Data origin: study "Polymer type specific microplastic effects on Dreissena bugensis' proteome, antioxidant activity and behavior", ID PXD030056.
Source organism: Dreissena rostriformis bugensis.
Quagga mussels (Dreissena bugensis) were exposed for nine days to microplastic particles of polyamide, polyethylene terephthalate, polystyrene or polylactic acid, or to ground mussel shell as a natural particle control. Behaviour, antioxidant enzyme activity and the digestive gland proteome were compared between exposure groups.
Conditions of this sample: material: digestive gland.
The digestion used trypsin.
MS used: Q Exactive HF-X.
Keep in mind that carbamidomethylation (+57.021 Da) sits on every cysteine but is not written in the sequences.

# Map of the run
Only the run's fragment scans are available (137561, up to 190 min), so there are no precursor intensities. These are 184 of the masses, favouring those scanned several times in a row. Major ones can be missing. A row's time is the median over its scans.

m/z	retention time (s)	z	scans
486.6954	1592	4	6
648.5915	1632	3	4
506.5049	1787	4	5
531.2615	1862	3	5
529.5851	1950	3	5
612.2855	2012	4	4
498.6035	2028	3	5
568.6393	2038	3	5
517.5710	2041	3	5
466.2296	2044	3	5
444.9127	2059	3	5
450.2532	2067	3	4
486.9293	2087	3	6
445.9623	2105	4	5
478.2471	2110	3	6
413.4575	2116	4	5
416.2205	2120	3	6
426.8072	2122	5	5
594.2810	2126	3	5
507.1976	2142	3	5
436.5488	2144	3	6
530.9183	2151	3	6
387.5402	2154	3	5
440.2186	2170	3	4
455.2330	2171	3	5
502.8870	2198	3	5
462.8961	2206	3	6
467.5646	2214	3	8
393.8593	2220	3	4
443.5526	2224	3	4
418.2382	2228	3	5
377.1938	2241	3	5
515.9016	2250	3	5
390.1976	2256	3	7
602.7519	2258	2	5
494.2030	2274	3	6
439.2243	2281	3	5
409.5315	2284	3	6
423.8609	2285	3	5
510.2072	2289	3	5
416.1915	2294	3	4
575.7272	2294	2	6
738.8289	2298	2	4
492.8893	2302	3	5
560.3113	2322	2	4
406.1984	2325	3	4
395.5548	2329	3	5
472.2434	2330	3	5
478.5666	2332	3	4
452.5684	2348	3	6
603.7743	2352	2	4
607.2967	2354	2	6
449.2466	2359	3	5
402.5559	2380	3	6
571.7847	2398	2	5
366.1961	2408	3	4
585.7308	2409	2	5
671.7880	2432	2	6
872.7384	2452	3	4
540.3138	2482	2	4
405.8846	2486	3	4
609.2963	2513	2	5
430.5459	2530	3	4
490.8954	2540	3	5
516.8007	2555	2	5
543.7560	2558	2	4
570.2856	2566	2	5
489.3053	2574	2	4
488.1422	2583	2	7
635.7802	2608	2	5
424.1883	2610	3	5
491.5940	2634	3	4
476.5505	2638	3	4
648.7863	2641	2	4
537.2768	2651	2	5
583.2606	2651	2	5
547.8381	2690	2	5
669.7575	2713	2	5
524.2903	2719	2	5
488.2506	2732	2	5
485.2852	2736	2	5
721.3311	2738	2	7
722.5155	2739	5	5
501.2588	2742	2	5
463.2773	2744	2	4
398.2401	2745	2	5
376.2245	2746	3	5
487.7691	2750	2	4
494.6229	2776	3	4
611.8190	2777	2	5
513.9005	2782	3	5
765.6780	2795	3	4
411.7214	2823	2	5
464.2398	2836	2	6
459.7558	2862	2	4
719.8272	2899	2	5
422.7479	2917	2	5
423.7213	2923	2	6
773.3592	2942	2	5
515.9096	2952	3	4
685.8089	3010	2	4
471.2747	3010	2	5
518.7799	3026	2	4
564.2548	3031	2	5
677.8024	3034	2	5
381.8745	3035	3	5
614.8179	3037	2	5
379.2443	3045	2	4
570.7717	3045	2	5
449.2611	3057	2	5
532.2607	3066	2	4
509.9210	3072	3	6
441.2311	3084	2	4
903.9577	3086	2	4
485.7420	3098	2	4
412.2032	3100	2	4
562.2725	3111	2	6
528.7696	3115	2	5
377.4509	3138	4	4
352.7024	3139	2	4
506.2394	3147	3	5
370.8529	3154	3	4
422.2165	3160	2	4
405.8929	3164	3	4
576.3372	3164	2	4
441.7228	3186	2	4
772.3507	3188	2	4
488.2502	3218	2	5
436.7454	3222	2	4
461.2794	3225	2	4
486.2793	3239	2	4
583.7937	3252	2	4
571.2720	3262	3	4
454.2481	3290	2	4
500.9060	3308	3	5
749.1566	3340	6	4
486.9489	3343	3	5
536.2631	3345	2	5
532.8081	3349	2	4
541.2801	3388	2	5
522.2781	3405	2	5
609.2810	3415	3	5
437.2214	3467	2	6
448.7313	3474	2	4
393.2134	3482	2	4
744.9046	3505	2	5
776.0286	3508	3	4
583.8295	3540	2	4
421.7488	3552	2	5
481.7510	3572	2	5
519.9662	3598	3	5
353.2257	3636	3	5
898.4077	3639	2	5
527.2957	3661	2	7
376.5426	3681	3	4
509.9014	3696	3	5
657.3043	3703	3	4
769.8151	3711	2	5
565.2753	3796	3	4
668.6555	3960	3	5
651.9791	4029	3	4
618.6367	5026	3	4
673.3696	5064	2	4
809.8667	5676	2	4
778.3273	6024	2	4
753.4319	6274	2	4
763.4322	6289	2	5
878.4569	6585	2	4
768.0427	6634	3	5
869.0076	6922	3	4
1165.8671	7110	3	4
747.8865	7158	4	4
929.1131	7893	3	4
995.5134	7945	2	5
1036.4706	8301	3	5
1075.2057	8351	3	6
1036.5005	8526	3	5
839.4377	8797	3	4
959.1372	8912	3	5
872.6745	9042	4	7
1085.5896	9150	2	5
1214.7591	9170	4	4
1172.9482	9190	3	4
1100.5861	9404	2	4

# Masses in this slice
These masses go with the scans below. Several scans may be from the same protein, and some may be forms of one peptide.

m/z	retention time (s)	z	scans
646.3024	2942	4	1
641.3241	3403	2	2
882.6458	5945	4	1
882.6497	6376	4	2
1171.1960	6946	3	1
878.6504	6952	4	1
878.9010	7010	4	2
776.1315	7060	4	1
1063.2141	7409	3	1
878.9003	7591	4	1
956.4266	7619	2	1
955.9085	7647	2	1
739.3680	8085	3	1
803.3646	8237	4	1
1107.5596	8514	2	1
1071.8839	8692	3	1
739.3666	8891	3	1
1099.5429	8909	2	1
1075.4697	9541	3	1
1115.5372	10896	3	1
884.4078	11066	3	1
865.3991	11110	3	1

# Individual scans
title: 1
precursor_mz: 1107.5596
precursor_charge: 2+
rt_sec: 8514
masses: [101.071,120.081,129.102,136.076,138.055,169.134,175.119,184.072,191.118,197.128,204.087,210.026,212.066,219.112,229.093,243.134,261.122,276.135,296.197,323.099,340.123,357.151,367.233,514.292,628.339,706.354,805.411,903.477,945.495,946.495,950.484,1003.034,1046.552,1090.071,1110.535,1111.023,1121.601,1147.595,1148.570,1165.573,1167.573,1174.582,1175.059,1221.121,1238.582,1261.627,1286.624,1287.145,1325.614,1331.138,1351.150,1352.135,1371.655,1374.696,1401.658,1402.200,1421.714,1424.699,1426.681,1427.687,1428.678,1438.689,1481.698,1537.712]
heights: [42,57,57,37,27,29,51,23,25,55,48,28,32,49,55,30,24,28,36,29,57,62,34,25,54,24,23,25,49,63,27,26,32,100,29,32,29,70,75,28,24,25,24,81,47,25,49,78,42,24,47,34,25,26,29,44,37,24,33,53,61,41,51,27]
Sequence: DLYANIVISGGSTM[Oxidation]FPGIADR with an M+1 precursor
Confidence: speculative, 30%
Runners-up: MFIAHKNVTERDAVPNTDR - speculative, 15%; something else - tentative, 55%
Source protein: a variant or close relative of Uncharacterized protein (DPMN_090898, A0A9D4L125, Dreissena polymorpha), if the peptide is right
Ion assignments under the best match: {"immonium F": 120.081, "y6": 628.339, "y1": 175.119, "b14": 1438.689, "immonium Y": 136.076, "b10": 1046.552, "y10": 1110.535, "b14-CH4SO": 1374.696, "y14": 1424.699}

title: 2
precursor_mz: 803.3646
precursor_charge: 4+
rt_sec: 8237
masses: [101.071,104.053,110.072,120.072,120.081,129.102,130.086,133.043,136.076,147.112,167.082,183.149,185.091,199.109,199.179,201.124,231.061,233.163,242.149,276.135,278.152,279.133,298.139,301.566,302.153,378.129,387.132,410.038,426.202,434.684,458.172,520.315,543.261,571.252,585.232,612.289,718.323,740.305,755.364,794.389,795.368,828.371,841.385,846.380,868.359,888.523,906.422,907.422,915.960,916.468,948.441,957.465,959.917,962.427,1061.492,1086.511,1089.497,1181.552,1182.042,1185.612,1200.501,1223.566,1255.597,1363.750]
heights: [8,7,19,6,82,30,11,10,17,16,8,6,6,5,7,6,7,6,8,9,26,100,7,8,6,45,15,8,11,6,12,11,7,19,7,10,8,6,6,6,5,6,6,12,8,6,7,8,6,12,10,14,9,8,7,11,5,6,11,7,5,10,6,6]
Sequence: CPESM[Oxidation]FQPSFLGMESAGIHETTYNSIMK with an M+2 precursor
Confidence: tentative, 60%
Runners-up: CPESMFQPSFLGM[Oxidation]ESAGIHETTYNSIMK with an M+2 precursor - speculative, 15%; CPESMFQP[Oxidation]SFLGMESAGIHETTYNSIMK with an M+2 precursor - speculative, 10%
Source protein: a variant or close relative of Uncharacterized protein (DPMN_090898, A0A9D4L125, Dreissena polymorpha)
Ion assignments under the best match: {"immonium F": 120.081, "y1-H2O": 129.102, "y2": 278.152, "immonium H": 110.072, "immonium Y": 136.076, "y1": 147.112, "b3": 387.132, "y8": 957.465, "y9": 1086.511, "y1-NH3": 130.086, "a1": 133.043, "y10++": 612.289, "y10": 1223.566, "immonium Q": 101.071, "int AGI": 242.149, "immonium M": 104.053, "y16++": 906.422, "y6": 755.364, "int LGM": 302.153}

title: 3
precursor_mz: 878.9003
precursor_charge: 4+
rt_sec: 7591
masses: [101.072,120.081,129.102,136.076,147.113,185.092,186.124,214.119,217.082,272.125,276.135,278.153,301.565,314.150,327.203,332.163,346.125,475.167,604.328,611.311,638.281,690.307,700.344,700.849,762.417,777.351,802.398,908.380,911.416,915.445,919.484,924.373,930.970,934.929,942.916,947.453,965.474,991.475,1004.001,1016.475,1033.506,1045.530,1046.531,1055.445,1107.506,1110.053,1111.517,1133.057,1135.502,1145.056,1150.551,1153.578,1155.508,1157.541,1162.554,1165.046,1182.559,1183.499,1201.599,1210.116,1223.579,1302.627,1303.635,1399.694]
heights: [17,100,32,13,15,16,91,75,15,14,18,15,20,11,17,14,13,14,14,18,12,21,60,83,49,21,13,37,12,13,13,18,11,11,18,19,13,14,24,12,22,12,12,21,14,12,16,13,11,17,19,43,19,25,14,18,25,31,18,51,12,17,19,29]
Sequence: FRCPESMFQP[Oxidation]SFLGMESAGIHETTYNSIMK with an M+1 precursor
Confidence: fair, 75%
Runners-up: FRCPESMFQPSFLGM[Oxidation]ESAGIHETTYNSIMK with an M+1 precursor - speculative, 10%
Source protein: a variant or close relative of Uncharacterized protein (DPMN_090898, A0A9D4L125, Dreissena polymorpha)
Ion assignments under the best match: {"immonium F": 120.081, "b7": 908.380, "y1-H2O": 129.102, "b9": 1183.499, "b8": 1055.445, "b5": 690.307, "a9": 1155.508, "y21++": 1165.046, "immonium Q": 101.072, "y23++": 1302.627, "y2": 278.153, "y1": 147.113, "int SIM": 332.163, "b4-H2O++": 272.125, "y18++": 991.475, "immonium Y": 136.076, "y10": 1223.579, "y17++": 934.929}

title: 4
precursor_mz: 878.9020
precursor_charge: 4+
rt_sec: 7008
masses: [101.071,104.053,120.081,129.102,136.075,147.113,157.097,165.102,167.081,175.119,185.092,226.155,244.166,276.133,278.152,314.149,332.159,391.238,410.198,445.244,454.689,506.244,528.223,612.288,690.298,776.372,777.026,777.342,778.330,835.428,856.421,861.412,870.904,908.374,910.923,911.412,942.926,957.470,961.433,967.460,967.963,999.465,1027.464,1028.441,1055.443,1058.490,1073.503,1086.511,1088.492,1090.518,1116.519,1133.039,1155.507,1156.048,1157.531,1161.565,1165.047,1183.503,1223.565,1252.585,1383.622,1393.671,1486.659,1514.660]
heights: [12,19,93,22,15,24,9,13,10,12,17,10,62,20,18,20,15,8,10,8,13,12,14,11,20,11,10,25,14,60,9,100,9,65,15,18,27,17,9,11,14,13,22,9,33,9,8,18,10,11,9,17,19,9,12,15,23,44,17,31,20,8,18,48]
Sequence: FRCPESMFQPSFLGM[Oxidation]ESAGIHETTYNSIMK with an M+1 precursor
Confidence: firm, 99%
Source protein: a variant or close relative of Uncharacterized protein (DPMN_090898, A0A9D4L125, Dreissena polymorpha)
Ion assignments: {"immonium F": 120.081, "b7": 908.374, "b12": 1514.660, "b9": 1183.503, "b8": 1055.443, "y17++": 942.926, "b6": 777.342, "y1": 147.113, "y21++": 1165.047, "y1-H2O": 129.102, "b5": 690.298, "int FQ": 276.133, "int PSF-H2O": 314.149, "immonium M": 104.053, "a9": 1155.507, "y9": 1086.511, "a12": 1486.659, "y2": 278.152, "y21-CH4SO++": 1133.039, "y8": 957.470, "y10": 1223.565, "int PS": 185.092, "y17-CH4SO++": 910.923, "int PSF": 332.159, "immonium Y": 136.075, "b8++": 528.223, "y18++": 999.465, "b7++": 454.689, "immonium Q": 101.071, "y14++": 776.372, "y10++": 612.288, "y21+++": 777.026, "int PS-H2O": 167.081, "y7": 856.421, "y21-H2O++": 1156.048, "int PS-CO": 157.097, "y20++": 1116.519, "y3": 391.238, "int PSFL": 445.244, "y12": 1393.671}

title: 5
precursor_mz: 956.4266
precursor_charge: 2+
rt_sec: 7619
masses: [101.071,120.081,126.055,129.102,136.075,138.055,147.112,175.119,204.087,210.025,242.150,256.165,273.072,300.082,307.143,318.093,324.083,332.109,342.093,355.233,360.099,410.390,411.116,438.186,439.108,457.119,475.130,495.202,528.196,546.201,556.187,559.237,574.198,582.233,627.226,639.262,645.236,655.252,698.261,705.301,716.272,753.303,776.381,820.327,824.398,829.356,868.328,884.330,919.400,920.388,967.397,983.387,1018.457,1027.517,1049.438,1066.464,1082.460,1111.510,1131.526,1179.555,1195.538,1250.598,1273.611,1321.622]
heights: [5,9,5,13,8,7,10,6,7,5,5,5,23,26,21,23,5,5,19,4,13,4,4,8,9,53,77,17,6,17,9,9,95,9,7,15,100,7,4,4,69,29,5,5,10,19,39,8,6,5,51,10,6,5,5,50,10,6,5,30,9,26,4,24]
Sequence: DDSDVQALVVDNGSGMCK with an M+2 precursor
Confidence: good, 90%
Source protein: a variant or close relative of Uncharacterized protein (DPMN_090898, A0A9D4L125, Dreissena polymorpha)
Ion assignments: {"y9": 967.397, "y10": 1066.464, "y8": 868.328, "y11": 1179.555, "y7": 753.303, "y12": 1250.598, "b3-H2O": 300.082, "b3": 318.093, "y2": 307.143, "y4": 495.202, "y6": 639.262, "y1-H2O": 129.102, "y1": 147.112, "y5": 582.233, "y3": 438.186, "immonium Q": 101.071, "y10-NH3": 1049.438}

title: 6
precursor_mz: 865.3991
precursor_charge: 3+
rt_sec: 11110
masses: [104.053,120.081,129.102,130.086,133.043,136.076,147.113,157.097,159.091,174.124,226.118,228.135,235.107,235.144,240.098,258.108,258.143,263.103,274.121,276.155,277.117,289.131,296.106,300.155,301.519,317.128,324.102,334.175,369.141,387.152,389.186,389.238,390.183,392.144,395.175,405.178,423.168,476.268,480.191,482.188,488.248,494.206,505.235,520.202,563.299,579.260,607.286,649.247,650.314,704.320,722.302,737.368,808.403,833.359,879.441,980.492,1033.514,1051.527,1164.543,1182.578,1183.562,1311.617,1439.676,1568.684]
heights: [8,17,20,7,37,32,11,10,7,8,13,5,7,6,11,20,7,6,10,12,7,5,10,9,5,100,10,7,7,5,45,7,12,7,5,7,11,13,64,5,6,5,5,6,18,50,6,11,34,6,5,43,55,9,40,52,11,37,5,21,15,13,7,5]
Sequence: LCYVALD[Methyl]FE[Methyl]QEM[Oxidation]ATAASSSSLEK
Confidence: speculative, 35%
Runners-up: LCYVALD[Methyl]FEQE[Methyl]M[Oxidation]ATAASSSSLEK - speculative, 35%; LCYVALDFE[Methyl]QE[Methyl]M[Oxidation]ATAASSSSLEK - speculative, 20%
Source protein: a variant or close relative of Uncharacterized protein (DPMN_090898, A0A9D4L125, Dreissena polymorpha)
Ion assignments under the best match: {"y8": 808.403, "y10": 980.492, "y7": 737.368, "y9": 879.441, "immonium C(cam)": 133.043, "y11": 1051.527, "immonium Y": 136.076, "y1-H2O": 129.102, "y5": 563.299, "immonium F": 120.081, "y4": 476.268, "y2": 276.155, "int CYV": 423.168, "y11-H2O": 1033.514, "y1": 147.113, "b2": 274.121, "immonium M": 104.053, "y3": 389.238, "y2-H2O": 258.143, "int YVA": 334.175, "y1-NH3": 130.086, "b5": 607.286, "int CYVA": 494.206}

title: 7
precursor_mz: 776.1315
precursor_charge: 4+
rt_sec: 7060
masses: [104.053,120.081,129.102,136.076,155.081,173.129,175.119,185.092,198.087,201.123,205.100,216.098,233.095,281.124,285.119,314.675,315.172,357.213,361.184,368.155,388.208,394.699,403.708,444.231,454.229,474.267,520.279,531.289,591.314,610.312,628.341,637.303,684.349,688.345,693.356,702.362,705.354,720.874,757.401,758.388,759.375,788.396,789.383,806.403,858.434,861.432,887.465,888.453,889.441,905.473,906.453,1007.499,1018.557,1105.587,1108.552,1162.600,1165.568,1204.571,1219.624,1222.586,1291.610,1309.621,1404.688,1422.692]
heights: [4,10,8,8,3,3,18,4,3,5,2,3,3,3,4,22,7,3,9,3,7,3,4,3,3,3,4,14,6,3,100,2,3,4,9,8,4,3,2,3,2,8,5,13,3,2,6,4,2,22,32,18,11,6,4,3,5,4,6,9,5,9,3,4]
Sequence: CDVDIRKDLYAN[Deamidated]IVISGGSTM[Oxidation]FPGIADR with an M+1 precursor
Confidence: good, 90%
Source protein: a variant or close relative of Uncharacterized protein (DPMN_090898, A0A9D4L125, Dreissena polymorpha)
Ion assignments: {"y6": 628.341, "y6++": 314.675, "y1": 175.119, "y5": 531.289, "immonium F": 120.081, "b19+++": 693.356, "y3": 361.184, "immonium Y": 136.076, "y7++": 388.208, "b13++": 789.383, "int IS": 201.123, "immonium M": 104.053, "int KDLY": 520.279, "y7-NH3": 758.388, "y4": 474.267, "b7++": 444.231, "int KDL": 357.213, "int PGIAD": 454.229, "y22-H2O++": 1162.600, "int PG": 155.081, "int IS-CO": 173.129, "y7-H2O": 757.401}

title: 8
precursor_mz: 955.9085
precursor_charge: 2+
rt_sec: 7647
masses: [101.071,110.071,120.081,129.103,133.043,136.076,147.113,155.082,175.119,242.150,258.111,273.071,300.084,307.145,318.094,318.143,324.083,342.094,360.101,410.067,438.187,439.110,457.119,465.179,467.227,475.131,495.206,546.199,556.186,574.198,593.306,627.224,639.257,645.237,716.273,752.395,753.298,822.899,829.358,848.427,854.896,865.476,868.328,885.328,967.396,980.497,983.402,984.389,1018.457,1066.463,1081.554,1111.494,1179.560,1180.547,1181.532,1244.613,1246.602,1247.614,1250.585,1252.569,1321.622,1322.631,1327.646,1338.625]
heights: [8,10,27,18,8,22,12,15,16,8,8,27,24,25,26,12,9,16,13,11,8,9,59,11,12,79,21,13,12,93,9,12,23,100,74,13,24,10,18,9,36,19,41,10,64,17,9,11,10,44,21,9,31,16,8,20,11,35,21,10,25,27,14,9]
Sequence: DDSDVQ[Deamidated]ALVVDNGSGMCK
Confidence: fair, 80%
Runners-up: DDSDVQALVVDNGSGMCK with an M+1 precursor - speculative, 10%
Source protein: a variant or close relative of Uncharacterized protein (DPMN_090898, A0A9D4L125, Dreissena polymorpha)
Ion assignments under the best match: {"y9": 967.396, "y10": 1066.463, "y8": 868.328, "y11": 1179.560, "b3": 318.094, "y2": 307.145, "y7": 753.298, "b3-H2O": 300.084, "y6": 639.257, "y12": 1250.585, "y4": 495.206, "y1-H2O": 129.103, "y1": 147.113, "y3": 438.187, "immonium C(cam)": 133.043}

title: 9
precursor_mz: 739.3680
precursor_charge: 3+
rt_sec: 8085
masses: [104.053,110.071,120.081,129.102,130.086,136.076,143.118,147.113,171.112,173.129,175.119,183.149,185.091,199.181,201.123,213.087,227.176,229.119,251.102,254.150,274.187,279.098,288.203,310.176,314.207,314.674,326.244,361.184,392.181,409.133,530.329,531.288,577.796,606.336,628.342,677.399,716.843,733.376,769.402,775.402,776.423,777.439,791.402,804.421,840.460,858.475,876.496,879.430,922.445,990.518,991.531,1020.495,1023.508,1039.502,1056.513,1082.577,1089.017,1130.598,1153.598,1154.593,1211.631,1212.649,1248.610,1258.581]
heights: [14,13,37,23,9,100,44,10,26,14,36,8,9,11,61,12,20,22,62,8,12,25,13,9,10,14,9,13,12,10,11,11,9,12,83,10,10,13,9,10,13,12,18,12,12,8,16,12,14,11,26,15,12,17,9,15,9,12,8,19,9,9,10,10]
Sequence: DLYAN[Deamidated]IVISGGSTM[Oxidation]FPGIADR with an M+2 precursor
Confidence: fair, 70%
Runners-up: DLYANIVISGGSTM[Oxidation]FPGIADR with an M+3 precursor - speculative, 20%; something else - speculative, 10%
Source protein: a variant or close relative of Uncharacterized protein (DPMN_090898, A0A9D4L125, Dreissena polymorpha)
Ion assignments under the best match: {"immonium Y": 136.076, "y6": 628.342, "a2": 201.123, "immonium F": 120.081, "y1": 175.119, "b2": 229.119, "y6++": 314.674, "immonium M": 104.053, "y8": 922.445, "y3": 361.184, "b3": 392.181, "y5": 531.288, "b9": 990.518, "y7": 775.402, "int IVI": 326.244}

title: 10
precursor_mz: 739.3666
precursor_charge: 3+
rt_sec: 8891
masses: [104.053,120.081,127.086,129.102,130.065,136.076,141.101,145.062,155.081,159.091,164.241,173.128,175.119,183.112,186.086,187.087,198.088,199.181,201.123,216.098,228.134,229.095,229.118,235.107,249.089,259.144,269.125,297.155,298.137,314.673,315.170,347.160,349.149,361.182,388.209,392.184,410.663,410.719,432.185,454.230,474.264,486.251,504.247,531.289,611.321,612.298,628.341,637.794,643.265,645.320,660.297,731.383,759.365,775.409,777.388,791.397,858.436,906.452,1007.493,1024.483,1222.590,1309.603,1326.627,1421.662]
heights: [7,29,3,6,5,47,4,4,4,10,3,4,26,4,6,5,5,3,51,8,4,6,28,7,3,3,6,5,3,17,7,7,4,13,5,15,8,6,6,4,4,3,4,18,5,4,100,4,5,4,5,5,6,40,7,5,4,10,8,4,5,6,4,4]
Sequence: DLYANTVLSGGTTM[Oxidation]FPGIADR with an M+1 precursor
Confidence: good, 90%
Source protein: Uncharacterized protein (DPMN_090898, A0A9D4L125, Dreissena polymorpha)
Ion assignments: {"y6": 628.341, "a2": 201.123, "immonium Y": 136.076, "y7": 775.409, "immonium F": 120.081, "b2": 229.118, "y1": 175.119, "y5": 531.289, "y6++": 314.673, "b3": 392.184, "y3": 361.182, "int NT": 216.098, "b7": 777.388, "int YA": 235.107, "immonium M": 104.053, "b7-H2O": 759.365, "int AN": 186.086, "int NT-H2O": 198.088, "b6-H2O": 660.297, "y6-NH3": 611.321, "y7++": 388.209, "int SG": 145.062, "int PG": 155.081, "y14-NH3": 1421.662, "int PGIAD": 454.230, "int YAN": 349.149, "y4": 474.264, "int TM[Oxidation]": 249.089, "int PG-CO": 127.086}

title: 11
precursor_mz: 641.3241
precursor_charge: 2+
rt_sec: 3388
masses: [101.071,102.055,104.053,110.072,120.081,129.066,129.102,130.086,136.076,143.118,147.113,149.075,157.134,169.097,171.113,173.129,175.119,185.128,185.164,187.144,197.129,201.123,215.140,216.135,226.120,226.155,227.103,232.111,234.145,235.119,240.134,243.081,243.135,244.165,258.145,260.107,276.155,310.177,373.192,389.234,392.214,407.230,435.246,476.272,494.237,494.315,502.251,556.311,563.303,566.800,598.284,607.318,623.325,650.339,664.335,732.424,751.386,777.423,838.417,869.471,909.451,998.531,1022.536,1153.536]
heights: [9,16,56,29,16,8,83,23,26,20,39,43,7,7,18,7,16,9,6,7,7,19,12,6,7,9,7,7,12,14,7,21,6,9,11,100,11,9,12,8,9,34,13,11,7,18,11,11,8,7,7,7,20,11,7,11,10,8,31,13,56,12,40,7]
Sequence: MQIASTSSSLEK
Confidence: firm, 99%
Source protein: a variant or close relative of Uncharacterized protein (DPMN_090898, A0A9D4L125, Dreissena polymorpha)
Ion assignments: {"b2": 260.107, "y1-H2O": 129.102, "y9": 909.451, "immonium M": 104.053, "y10": 1022.536, "y1": 147.113, "y8": 838.417, "y1-NH3": 130.086, "b2-NH3": 243.081, "int SL": 201.123, "immonium E": 102.055, "b3": 373.192, "int LE-CO": 215.140, "y2": 276.155, "y2-H2O": 258.145, "y4": 476.272, "y6": 650.339, "y7": 751.386, "int IA": 185.128, "immonium Q": 101.071, "y3": 389.234, "y5": 563.303, "y11-H2O++": 566.800, "a2": 232.111, "int SL-CO": 173.129, "int IA-CO": 157.134, "int LE": 243.135}

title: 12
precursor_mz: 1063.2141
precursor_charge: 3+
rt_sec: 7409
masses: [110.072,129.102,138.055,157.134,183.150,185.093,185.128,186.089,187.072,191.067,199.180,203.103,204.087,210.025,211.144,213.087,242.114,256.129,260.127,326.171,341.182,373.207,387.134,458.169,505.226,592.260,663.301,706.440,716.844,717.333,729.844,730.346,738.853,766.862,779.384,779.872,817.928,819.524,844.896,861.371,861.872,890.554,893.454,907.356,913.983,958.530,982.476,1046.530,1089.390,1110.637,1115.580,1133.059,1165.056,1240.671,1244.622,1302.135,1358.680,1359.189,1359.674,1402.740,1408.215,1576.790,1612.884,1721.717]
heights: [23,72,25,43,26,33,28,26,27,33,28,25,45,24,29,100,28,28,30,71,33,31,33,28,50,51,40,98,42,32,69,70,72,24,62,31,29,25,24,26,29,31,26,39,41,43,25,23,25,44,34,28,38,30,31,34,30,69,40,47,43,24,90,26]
Sequence: TTGIVLDSGDGVTHTVPIYEGYALPHAILR, carrying a sodium ion in place of a proton (+21.982 Da) at an undetermined site
Confidence: tentative, 40%
Runners-up: something else - tentative, 60%
Source protein: a variant or close relative of Uncharacterized protein (DPMN_090898, A0A9D4L125, Dreissena polymorpha), if the peptide is right
Ion assignments: {"y6": 706.440, "y14": 1612.884, "b15++": 738.853, "b15-H2O++ isotope": 730.346, "b26++ isotope": 1359.189, "b15-H2O++": 729.844, "b16-H2O++": 779.384, "y12": 1402.740, "y10": 1110.637, "y26++": 1408.215, "y24++": 1302.135, "b2-H2O": 185.093, "y23++": 1244.622, "b4": 373.207, "y8": 890.554, "b3": 260.127, "b26++": 1358.680, "b3-H2O": 242.114, "b18++": 893.454, "y7": 819.524, "b2": 203.103, "immonium H": 110.072}

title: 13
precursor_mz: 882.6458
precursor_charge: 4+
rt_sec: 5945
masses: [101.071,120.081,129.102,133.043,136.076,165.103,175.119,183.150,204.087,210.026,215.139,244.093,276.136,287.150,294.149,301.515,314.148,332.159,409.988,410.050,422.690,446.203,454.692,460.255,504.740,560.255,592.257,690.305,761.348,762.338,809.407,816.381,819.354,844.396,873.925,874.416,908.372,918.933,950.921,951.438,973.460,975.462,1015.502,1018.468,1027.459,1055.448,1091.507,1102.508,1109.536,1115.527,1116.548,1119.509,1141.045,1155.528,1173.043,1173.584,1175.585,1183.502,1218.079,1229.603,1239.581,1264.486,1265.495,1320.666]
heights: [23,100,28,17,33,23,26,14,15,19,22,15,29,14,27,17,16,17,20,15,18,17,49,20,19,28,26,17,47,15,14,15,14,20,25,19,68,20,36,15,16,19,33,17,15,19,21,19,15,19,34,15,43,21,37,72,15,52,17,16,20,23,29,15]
Sequence: FRCPESMFQPSFLGM[Oxidation]ESAGIHETTYNSIM[Oxidation]K
Confidence: good, 90%
Source protein: a variant or close relative of Uncharacterized protein (DPMN_090898, A0A9D4L125, Dreissena polymorpha)
Ion assignments: {"immonium F": 120.081, "b7": 908.372, "b9": 1183.502, "b7++": 454.692, "y21-CH4SO++": 1141.045, "y21++": 1173.043, "y17++": 950.921, "immonium Y": 136.076, "y2-H2O": 276.136, "y1-H2O": 129.102, "y2": 294.149, "b9++": 592.257, "immonium Q": 101.071, "y10": 1239.581, "y17-CH4SO++": 918.933, "y20-H2O++": 1115.527, "y9": 1102.508, "b8": 1055.448, "b5": 690.305, "int PSF": 332.159, "b3-H2O": 446.203, "immonium C(cam)": 133.043, "y8": 973.460, "int PSF-H2O": 314.148, "b2-NH3": 287.150}

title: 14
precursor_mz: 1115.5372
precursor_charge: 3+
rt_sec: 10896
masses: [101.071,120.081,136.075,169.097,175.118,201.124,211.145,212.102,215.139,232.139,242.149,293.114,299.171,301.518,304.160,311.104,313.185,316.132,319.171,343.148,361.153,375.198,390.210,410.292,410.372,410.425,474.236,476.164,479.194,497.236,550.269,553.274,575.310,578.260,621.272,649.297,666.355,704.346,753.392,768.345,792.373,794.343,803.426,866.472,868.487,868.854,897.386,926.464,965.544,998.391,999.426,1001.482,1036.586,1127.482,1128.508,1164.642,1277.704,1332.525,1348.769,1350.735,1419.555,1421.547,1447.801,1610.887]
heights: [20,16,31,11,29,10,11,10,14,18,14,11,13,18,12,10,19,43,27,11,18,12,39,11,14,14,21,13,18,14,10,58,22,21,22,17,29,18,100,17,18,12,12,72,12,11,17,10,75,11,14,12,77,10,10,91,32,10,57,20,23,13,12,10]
Sequence: MTQIM[Oxidation]FETFNCPAM[Oxidation]YVAIQAVLSLYASGR
Confidence: firm, 99%
Source protein: a variant or close relative of Uncharacterized protein (DPMN_090898, A0A9D4L125, Dreissena polymorpha)
Ion assignments: {"y7": 753.392, "y11": 1164.642, "y10": 1036.586, "y9": 965.544, "y8": 866.472, "y5": 553.274, "y13": 1348.769, "int PAM[Oxidation]": 316.132, "y4": 390.210, "y12": 1277.704, "immonium Y": 136.075, "y1": 175.118, "y6": 666.355, "y3": 319.171, "b11": 1419.555, "b5": 621.272, "b4": 474.236, "int PAM[Oxidation]YV": 578.260, "immonium Q": 101.071, "int AIQ": 313.185, "b6-CH4SO": 704.346, "y2": 232.139, "b3": 361.153, "int PAM[Oxidation]Y": 479.194, "b6": 768.345, "int PAM[Oxidation]YVA": 649.297, "b7": 897.386, "immonium F": 120.081, "int QI": 242.149, "int CPAM[Oxidation]": 476.164, "int QAV": 299.171, "y14": 1447.801, "b3-H2O": 343.148, "int PA": 169.097, "int M[Oxidation]Y": 311.104, "b9-H2O": 1127.482, "int LS": 201.124, "y15": 1610.887}

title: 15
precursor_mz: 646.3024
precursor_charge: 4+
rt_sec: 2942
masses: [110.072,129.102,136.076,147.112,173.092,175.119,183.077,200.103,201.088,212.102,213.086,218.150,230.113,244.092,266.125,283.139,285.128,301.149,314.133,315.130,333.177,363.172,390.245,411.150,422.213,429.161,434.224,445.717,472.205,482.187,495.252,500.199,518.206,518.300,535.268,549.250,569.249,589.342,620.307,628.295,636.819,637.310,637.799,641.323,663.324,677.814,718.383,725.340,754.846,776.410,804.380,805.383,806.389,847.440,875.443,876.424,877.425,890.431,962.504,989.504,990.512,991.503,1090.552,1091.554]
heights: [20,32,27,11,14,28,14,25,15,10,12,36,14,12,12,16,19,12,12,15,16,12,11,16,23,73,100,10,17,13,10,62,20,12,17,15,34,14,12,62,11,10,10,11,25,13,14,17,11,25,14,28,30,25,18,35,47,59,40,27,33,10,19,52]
Sequence: HQGVM[Oxidation]VGMGLKDCYVGDEAQSKR with an M+1 precursor
Confidence: firm, 99%
Source protein: a variant or close relative of Uncharacterized protein (DPMN_090898, A0A9D4L125, Dreissena polymorpha)
Ion assignments: {"y8": 890.431, "b5": 569.249, "y9 isotope": 990.512, "y1": 175.119, "immonium Y": 136.076, "y9": 989.504, "b4": 422.213, "immonium H": 110.072, "b5++": 285.128, "b7": 725.340, "y5": 589.342, "y6": 718.383, "b2": 266.125, "y4": 518.300, "b7++": 363.172, "y3": 390.245, "y9++": 495.252, "y8++": 445.717}

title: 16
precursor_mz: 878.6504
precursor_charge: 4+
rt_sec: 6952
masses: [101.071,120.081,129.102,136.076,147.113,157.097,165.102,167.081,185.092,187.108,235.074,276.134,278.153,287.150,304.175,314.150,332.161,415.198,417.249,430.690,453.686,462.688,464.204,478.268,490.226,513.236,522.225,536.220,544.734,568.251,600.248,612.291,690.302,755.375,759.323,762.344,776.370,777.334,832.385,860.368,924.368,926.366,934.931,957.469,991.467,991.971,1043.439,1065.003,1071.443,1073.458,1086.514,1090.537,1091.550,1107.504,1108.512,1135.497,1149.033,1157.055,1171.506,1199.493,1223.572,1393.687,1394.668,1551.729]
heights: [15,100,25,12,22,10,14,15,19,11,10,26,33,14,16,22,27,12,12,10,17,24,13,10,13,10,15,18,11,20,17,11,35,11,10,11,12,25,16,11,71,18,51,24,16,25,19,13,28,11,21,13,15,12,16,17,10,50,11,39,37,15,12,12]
Relative to scan 13, this peptide measures about 15.98 Da lighter. The peaks in common include that scan's b5. Shifted by that mass: that scan's y8 to 957.469, y9 to 1086.514.
Sequence: FRCPESM[Oxidation]FQPSFLGMESAGIHETTYNSIMK
Confidence: firm, 99%
Source protein: a variant or close relative of Uncharacterized protein (DPMN_090898, A0A9D4L125, Dreissena polymorpha)
Ion assignments: {"immonium F": 120.081, "b7": 924.368, "y17++": 934.931, "y21++": 1157.055, "b9": 1199.493, "y10": 1223.572, "b5": 690.302, "y2": 278.153, "b8": 1071.443, "int PSF": 332.161, "int FQ": 276.134, "b6": 777.334, "y18++ isotope": 991.971, "y1-H2O": 129.102, "y8": 957.469, "b7++": 462.688, "y1": 147.113, "int PSF-H2O": 314.150, "y9": 1086.514, "int PS": 185.092, "a8": 1043.439, "b8++": 536.220, "b9++": 600.248, "b9-CH4SO": 1135.497, "b7-H2O++": 453.686, "b2": 304.175, "y15-NH3++": 832.385, "y18++": 991.467, "y20++": 1108.512, "immonium Q": 101.071, "int PS-H2O": 167.081, "y12": 1393.687, "b2-NH3": 287.150, "y19++": 1065.003, "b3": 464.204, "immonium Y": 136.076, "y14": 1551.729, "y14++": 776.370, "b7-CH4SO": 860.368, "y10++": 612.291, "y6": 755.375, "a9": 1171.506, "b6-H2O": 759.323, "int SM[Oxidation]": 235.074, "int PS-CO": 157.097, "y4": 478.268}

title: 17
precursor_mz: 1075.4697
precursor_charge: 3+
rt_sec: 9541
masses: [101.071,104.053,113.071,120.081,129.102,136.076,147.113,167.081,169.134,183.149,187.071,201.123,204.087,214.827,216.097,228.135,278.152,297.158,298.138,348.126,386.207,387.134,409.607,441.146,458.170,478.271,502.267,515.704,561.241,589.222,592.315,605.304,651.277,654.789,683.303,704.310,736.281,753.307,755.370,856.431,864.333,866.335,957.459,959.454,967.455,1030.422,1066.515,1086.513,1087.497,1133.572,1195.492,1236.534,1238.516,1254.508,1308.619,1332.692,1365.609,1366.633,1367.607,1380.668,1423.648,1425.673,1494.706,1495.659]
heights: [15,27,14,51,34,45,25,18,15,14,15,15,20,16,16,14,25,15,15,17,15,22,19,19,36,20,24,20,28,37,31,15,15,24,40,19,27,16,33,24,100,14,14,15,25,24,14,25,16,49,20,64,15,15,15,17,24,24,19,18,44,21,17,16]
Compared with scan 16, the neutral mass is about 287.19 Da lighter. Recurring here: scan 16's y1, y2, y4, y6, y8 and y9.
Sequence: CPESM[Oxidation]FQPSFLGM[Oxidation]ESAGIHETTYNSIMK
Confidence: good, 90%
Source protein: a variant or close relative of Uncharacterized protein (DPMN_090898, A0A9D4L125, Dreissena polymorpha)
Ion assignments: {"immonium F": 120.081, "immonium Y": 136.076, "y1-H2O": 129.102, "y6": 755.370, "y5": 592.315, "immonium M": 104.053, "y1": 147.113, "y2": 278.152, "y9": 1086.513, "int PSFLG": 502.267, "y7": 856.431, "b3": 387.134, "y4": 478.271, "y24-NH3++": 1367.607, "int SAG": 216.097, "immonium Q": 101.071, "y8": 957.459}

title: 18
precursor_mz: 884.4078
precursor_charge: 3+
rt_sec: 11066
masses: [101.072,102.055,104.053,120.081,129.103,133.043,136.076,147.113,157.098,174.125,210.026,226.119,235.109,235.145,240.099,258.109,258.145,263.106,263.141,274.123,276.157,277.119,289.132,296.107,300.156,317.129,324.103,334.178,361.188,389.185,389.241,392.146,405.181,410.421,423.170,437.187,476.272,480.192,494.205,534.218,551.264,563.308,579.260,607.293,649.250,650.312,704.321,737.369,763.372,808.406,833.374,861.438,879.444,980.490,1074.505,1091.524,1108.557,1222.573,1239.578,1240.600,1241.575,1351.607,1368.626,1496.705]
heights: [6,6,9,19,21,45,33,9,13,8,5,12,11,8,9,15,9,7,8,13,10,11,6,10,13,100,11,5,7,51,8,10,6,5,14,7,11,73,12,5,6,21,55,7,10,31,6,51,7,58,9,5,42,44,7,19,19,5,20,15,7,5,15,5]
Sequence: LCYVALDFEQEM[Oxidation]RTAASSSSLEK
Confidence: good, 90%
Source protein: a variant or close relative of Uncharacterized protein (DPMN_090898, A0A9D4L125, Dreissena polymorpha)
Ion assignments: {"y8": 808.406, "y7": 737.369, "immonium C(cam)": 133.043, "y10": 980.490, "y9": 879.444, "immonium Y": 136.076, "y1-H2O": 129.103, "y5": 563.308, "b10": 1239.578, "immonium F": 120.081, "b11": 1368.626, "int CYV": 423.170, "int ALD": 300.156, "b2": 274.123, "int CYVA": 494.205, "y4": 476.272, "int DFE": 392.146, "y2": 276.157, "immonium M": 104.053, "y1": 147.113, "y2-H2O": 258.145, "y3": 389.241, "b3": 437.187, "b5": 607.293, "immonium Q": 101.072, "int FEQ": 405.181, "immonium E": 102.055, "int FEQE": 534.218, "int YVA": 334.178, "y9-H2O": 861.438}

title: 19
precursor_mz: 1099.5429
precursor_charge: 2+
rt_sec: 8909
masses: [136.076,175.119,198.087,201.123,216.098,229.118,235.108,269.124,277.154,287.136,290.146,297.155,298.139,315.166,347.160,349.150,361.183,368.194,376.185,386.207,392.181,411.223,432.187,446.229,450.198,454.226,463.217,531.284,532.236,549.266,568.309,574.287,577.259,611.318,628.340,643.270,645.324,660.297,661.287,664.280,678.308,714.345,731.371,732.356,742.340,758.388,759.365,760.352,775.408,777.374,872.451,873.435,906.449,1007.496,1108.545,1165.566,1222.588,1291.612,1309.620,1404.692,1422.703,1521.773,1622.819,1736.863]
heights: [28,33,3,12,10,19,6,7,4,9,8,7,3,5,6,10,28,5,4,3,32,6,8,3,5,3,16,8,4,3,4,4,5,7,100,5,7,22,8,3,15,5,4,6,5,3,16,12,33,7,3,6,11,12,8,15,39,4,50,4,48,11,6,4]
Sequence: DLYANIVISGGSTMFPGIADR with an M+1 precursor
Confidence: tentative, 55%
Runners-up: DLYAN[Deamidated]IVISGGSTMFPGIADR - speculative, 30%
Source protein: a variant or close relative of Uncharacterized protein (DPMN_090898, A0A9D4L125, Dreissena polymorpha)
Ion assignments under the best match: {"y6": 628.340, "b14": 1422.703, "y1": 175.119, "y7": 775.408, "b3": 392.181, "y3": 361.183, "immonium Y": 136.076, "b2": 229.118, "b4": 463.217, "y9": 1007.496, "a2": 201.123, "y8": 906.449, "int YAN": 349.150, "y2": 290.146, "y5": 531.284, "y6-NH3": 611.318, "int YA": 235.108, "int ISGG": 315.166, "b5": 577.259, "b14-H2O": 1404.692, "int LY": 277.154, "a5": 549.266, "int PGIAD": 454.226, "y7-NH3": 758.388}

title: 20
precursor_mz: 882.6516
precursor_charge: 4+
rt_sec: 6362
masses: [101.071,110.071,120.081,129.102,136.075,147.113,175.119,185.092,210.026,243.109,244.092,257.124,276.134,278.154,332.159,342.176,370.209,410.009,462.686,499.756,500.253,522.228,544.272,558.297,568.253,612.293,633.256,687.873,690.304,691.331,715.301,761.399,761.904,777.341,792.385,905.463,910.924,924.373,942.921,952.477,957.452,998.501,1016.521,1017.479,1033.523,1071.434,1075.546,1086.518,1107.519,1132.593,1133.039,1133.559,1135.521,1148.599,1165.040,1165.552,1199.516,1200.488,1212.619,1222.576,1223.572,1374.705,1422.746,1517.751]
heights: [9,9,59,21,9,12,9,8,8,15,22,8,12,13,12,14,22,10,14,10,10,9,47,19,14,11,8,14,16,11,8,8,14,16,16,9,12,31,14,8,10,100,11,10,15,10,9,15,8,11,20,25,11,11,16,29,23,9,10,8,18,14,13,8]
Against scan 16, this peptide measures about 16.00 Da heavier. The peaks in common include that scan's b7++, b8, b9, y1, y2, y9, y10 and y10++. Shifted by that mass, divided by the ion's charge: that scan's y17++ to 942.921, y21++ to 1165.040.
Sequence: FRCPESM[Oxidation]FQPSFLGM[Oxidation]ESAGIHETTYNSIMK
Confidence: good, 90%
Source protein: a variant or close relative of Uncharacterized protein (DPMN_090898, A0A9D4L125, Dreissena polymorpha)
Ion assignments: {"immonium F": 120.081, "b7": 924.373, "y21++ isotope": 1165.552, "b9": 1199.516, "y1-H2O": 129.102, "y10": 1223.572, "y21++": 1165.040, "b6": 777.341, "b5": 690.304, "y9": 1086.518, "b7++": 462.686, "y17++": 942.921, "y2": 278.154, "y1": 147.113, "y17-CH4SO++": 910.924, "int PSF": 332.159, "y10++": 612.293, "b8": 1071.434, "immonium Y": 136.075, "immonium Q": 101.071, "immonium H": 110.071, "y20-H2O++": 1107.519}

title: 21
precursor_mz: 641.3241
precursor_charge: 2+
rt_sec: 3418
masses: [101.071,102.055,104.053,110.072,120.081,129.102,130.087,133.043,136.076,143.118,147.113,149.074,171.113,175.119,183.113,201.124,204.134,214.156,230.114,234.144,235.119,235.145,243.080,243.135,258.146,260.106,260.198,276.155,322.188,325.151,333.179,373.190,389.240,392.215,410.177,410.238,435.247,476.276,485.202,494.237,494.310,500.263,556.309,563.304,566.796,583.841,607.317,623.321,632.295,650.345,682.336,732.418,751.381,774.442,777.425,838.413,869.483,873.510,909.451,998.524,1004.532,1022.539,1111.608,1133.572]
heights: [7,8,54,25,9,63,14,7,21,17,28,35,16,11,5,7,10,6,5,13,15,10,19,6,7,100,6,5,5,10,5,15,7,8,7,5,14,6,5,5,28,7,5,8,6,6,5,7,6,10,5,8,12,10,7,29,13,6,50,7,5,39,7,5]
Same precursor as scan 11. Recurring here: scan 11's y3, y4, y5, y6, y7, y8, y9 and y10.
Sequence: MQIASTSSSLEK
Confidence: firm, 99%
Source protein: a variant or close relative of Uncharacterized protein (DPMN_090898, A0A9D4L125, Dreissena polymorpha)
Ion assignments: {"b2": 260.106, "y1-H2O": 129.102, "immonium M": 104.053, "y9": 909.451, "y10": 1022.539, "y8": 838.413, "y1": 147.113, "b2-NH3": 243.080, "b3": 373.190, "y1-NH3": 130.087, "y7": 751.381, "y6": 650.345, "y5": 563.304, "immonium E": 102.055, "y2-H2O": 258.146, "y3": 389.240, "immonium Q": 101.071, "int SL": 201.124, "y11-H2O++": 566.796, "y4": 476.276, "int LE": 243.135, "y10-H2O": 1004.532, "int SL-H2O": 183.113, "y11-NH3": 1133.572, "y2": 276.155}

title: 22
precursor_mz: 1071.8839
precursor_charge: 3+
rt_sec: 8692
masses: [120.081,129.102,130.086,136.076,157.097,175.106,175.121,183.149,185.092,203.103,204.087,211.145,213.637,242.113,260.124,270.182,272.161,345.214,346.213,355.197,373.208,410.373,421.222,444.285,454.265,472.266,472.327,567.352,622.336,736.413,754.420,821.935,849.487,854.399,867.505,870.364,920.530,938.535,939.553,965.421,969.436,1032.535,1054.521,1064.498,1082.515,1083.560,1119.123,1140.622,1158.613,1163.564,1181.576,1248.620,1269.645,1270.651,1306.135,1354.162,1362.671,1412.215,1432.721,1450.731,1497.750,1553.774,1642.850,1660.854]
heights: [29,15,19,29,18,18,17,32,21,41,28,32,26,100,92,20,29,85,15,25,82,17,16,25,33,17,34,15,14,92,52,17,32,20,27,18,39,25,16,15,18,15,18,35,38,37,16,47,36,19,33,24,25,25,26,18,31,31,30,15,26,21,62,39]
Sequence: TTGIVFDSGDGVSHVVPIYEGYALPHAIE[Methyl]R
Confidence: speculative, 35%
Runners-up: something else - fair, 65%
Source protein: a variant or close relative of Uncharacterized protein (DPMN_090898, A0A9D4L125, Dreissena polymorpha), if the peptide is right
Ion assignments: {"b3-H2O": 242.113, "b3": 260.124, "y6": 736.413, "a4": 345.214, "b4": 373.208, "y14": 1642.850, "y10": 1140.622, "b2": 203.103, "y8": 920.530, "b5-H2O": 454.265, "int PI": 211.145, "int PI-CO": 183.149, "y7": 849.487, "y26-H2O++": 1412.215, "y25-H2O++": 1362.671, "y12": 1432.721, "int TGI": 272.161, "immonium Y": 136.076, "immonium F": 120.081, "y28-NH3++": 1497.750, "y11 isotope": 1270.651, "b4-H2O": 355.197, "y11": 1269.645, "b16-H2O": 1553.774, "b2-H2O": 185.092, "int GIV": 270.182, "int GV": 157.097, "a2": 175.106, "y1": 175.121, "y14++": 821.935, "int GV-CO": 129.102, "y5-NH3": 622.336}

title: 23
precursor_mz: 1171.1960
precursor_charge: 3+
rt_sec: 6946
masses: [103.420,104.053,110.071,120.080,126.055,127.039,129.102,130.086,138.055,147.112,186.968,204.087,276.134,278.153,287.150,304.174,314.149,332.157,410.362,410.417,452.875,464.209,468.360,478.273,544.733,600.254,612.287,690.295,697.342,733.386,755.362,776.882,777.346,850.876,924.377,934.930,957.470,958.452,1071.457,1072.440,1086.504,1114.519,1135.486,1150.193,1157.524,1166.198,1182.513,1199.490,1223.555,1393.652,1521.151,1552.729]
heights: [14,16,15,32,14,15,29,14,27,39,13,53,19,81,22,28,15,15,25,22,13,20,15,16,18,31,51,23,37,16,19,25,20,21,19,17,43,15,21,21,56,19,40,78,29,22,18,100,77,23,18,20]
The same neutral mass as scan 16, in a different charge state and at about the same time. Shared peaks include scan 16's y2, y4, y6, y8, y9, y10, y10++ and y17++.
Sequence: FRCPESM[Oxidation]FQPSFLGMESAGIHETTYNSIMK
Confidence: firm, 99%
Source protein: a variant or close relative of Uncharacterized protein (DPMN_090898, A0A9D4L125, Dreissena polymorpha)
Ion assignments: {"b9": 1199.490, "y2": 278.153, "y10": 1223.555, "y9": 1086.504, "y10++": 612.287, "y8": 957.470, "y1": 147.112, "y12++": 697.342, "immonium F": 120.080, "b9++": 600.254, "y1-H2O": 129.102, "b2": 304.174, "y12": 1393.652, "b5": 690.295, "b2-NH3": 287.150, "b8": 1071.457, "b14++": 850.876, "b3": 464.209, "b6": 777.346, "b7": 924.377, "y6": 755.362, "int FQ": 276.134, "y17++": 934.930, "y4": 478.273, "immonium M": 104.053, "immonium H": 110.071, "int PSF-H2O": 314.149, "int PSF": 332.157, "y1-NH3": 130.086}

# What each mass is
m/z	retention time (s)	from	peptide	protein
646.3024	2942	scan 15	HQGVM[Oxidation]VGMGLKDCYVGDEAQSKR with an M+1 precursor	a variant or close relative of Uncharacterized protein (A0A9D4L125)
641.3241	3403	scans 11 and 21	MQIASTSSSLEK	a variant or close relative of Uncharacterized protein (A0A9D4L125)
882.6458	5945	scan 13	FRCPESMFQPSFLGM[Oxidation]ESAGIHETTYNSIM[Oxidation]K	a variant or close relative of Uncharacterized protein (A0A9D4L125)
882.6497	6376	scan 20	FRCPESM[Oxidation]FQPSFLGM[Oxidation]ESAGIHETTYNSIMK	a variant or close relative of Uncharacterized protein (A0A9D4L125)
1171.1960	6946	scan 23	FRCPESM[Oxidation]FQPSFLGMESAGIHETTYNSIMK	a variant or close relative of Uncharacterized protein (A0A9D4L125)
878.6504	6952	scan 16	FRCPESM[Oxidation]FQPSFLGMESAGIHETTYNSIMK	a variant or close relative of Uncharacterized protein (A0A9D4L125)
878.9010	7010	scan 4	FRCPESMFQPSFLGM[Oxidation]ESAGIHETTYNSIMK with an M+1 precursor	a variant or close relative of Uncharacterized protein (A0A9D4L125)
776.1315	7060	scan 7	CDVDIRKDLYAN[Deamidated]IVISGGSTM[Oxidation]FPGIADR with an M+1 precursor	a variant or close relative of Uncharacterized protein (A0A9D4L125)
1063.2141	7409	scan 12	TTGIVLDSGDGVTHTVPIYEGYALPHAILR, carrying a sodium ion in place of a proton (+21.982 Da) at an undetermined site (only a guess)	a variant or close relative of Uncharacterized protein (A0A9D4L125), if the peptide is right
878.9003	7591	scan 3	FRCPESMFQP[Oxidation]SFLGMESAGIHETTYNSIMK with an M+1 precursor (site uncertain)	a variant or close relative of Uncharacterized protein (A0A9D4L125)
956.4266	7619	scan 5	DDSDVQALVVDNGSGMCK with an M+2 precursor	a variant or close relative of Uncharacterized protein (A0A9D4L125)
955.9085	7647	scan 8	DDSDVQ[Deamidated]ALVVDNGSGMCK (uncertain)	a variant or close relative of Uncharacterized protein (A0A9D4L125)
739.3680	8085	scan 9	DLYAN[Deamidated]IVISGGSTM[Oxidation]FPGIADR with an M+2 precursor (uncertain)	a variant or close relative of Uncharacterized protein (A0A9D4L125)
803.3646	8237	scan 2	CPESM[Oxidation]FQPSFLGMESAGIHETTYNSIMK with an M+2 precursor (site uncertain)	a variant or close relative of Uncharacterized protein (A0A9D4L125)
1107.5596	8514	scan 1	DLYANIVISGGSTM[Oxidation]FPGIADR with an M+1 precursor (only a guess)	a variant or close relative of Uncharacterized protein (A0A9D4L125), if the peptide is right
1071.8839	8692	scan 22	TTGIVFDSGDGVSHVVPIYEGYALPHAIE[Methyl]R (only a guess)	a variant or close relative of Uncharacterized protein (A0A9D4L125), if the peptide is right
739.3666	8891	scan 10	DLYANTVLSGGTTM[Oxidation]FPGIADR with an M+1 precursor	Uncharacterized protein (A0A9D4L125)
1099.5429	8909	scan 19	DLYANIVISGGSTMFPGIADR with an M+1 precursor (uncertain)	a variant or close relative of Uncharacterized protein (A0A9D4L125)
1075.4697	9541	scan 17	CPESM[Oxidation]FQPSFLGM[Oxidation]ESAGIHETTYNSIMK	a variant or close relative of Uncharacterized protein (A0A9D4L125)
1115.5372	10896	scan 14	MTQIM[Oxidation]FETFNCPAM[Oxidation]YVAIQAVLSLYASGR	a variant or close relative of Uncharacterized protein (A0A9D4L125)
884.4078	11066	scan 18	LCYVALDFEQEM[Oxidation]RTAASSSSLEK	a variant or close relative of Uncharacterized protein (A0A9D4L125)
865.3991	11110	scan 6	LCYVALD[Methyl]FE[Methyl]QEM[Oxidation]ATAASSSSLEK (site uncertain)	a variant or close relative of Uncharacterized protein (A0A9D4L125)

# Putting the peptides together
- Scans 2, 3, 4, 5, 6, 7, 8, 9, 10, 11, 13, 14, 15, 16, 17, 18, 19, 20, 21 and 23: 11 peptides of Uncharacterized protein (DPMN_090898, A0A9D4L125, Dreissena polymorpha) or of its close relatives. Scans 1, 12 and 22 may belong here too.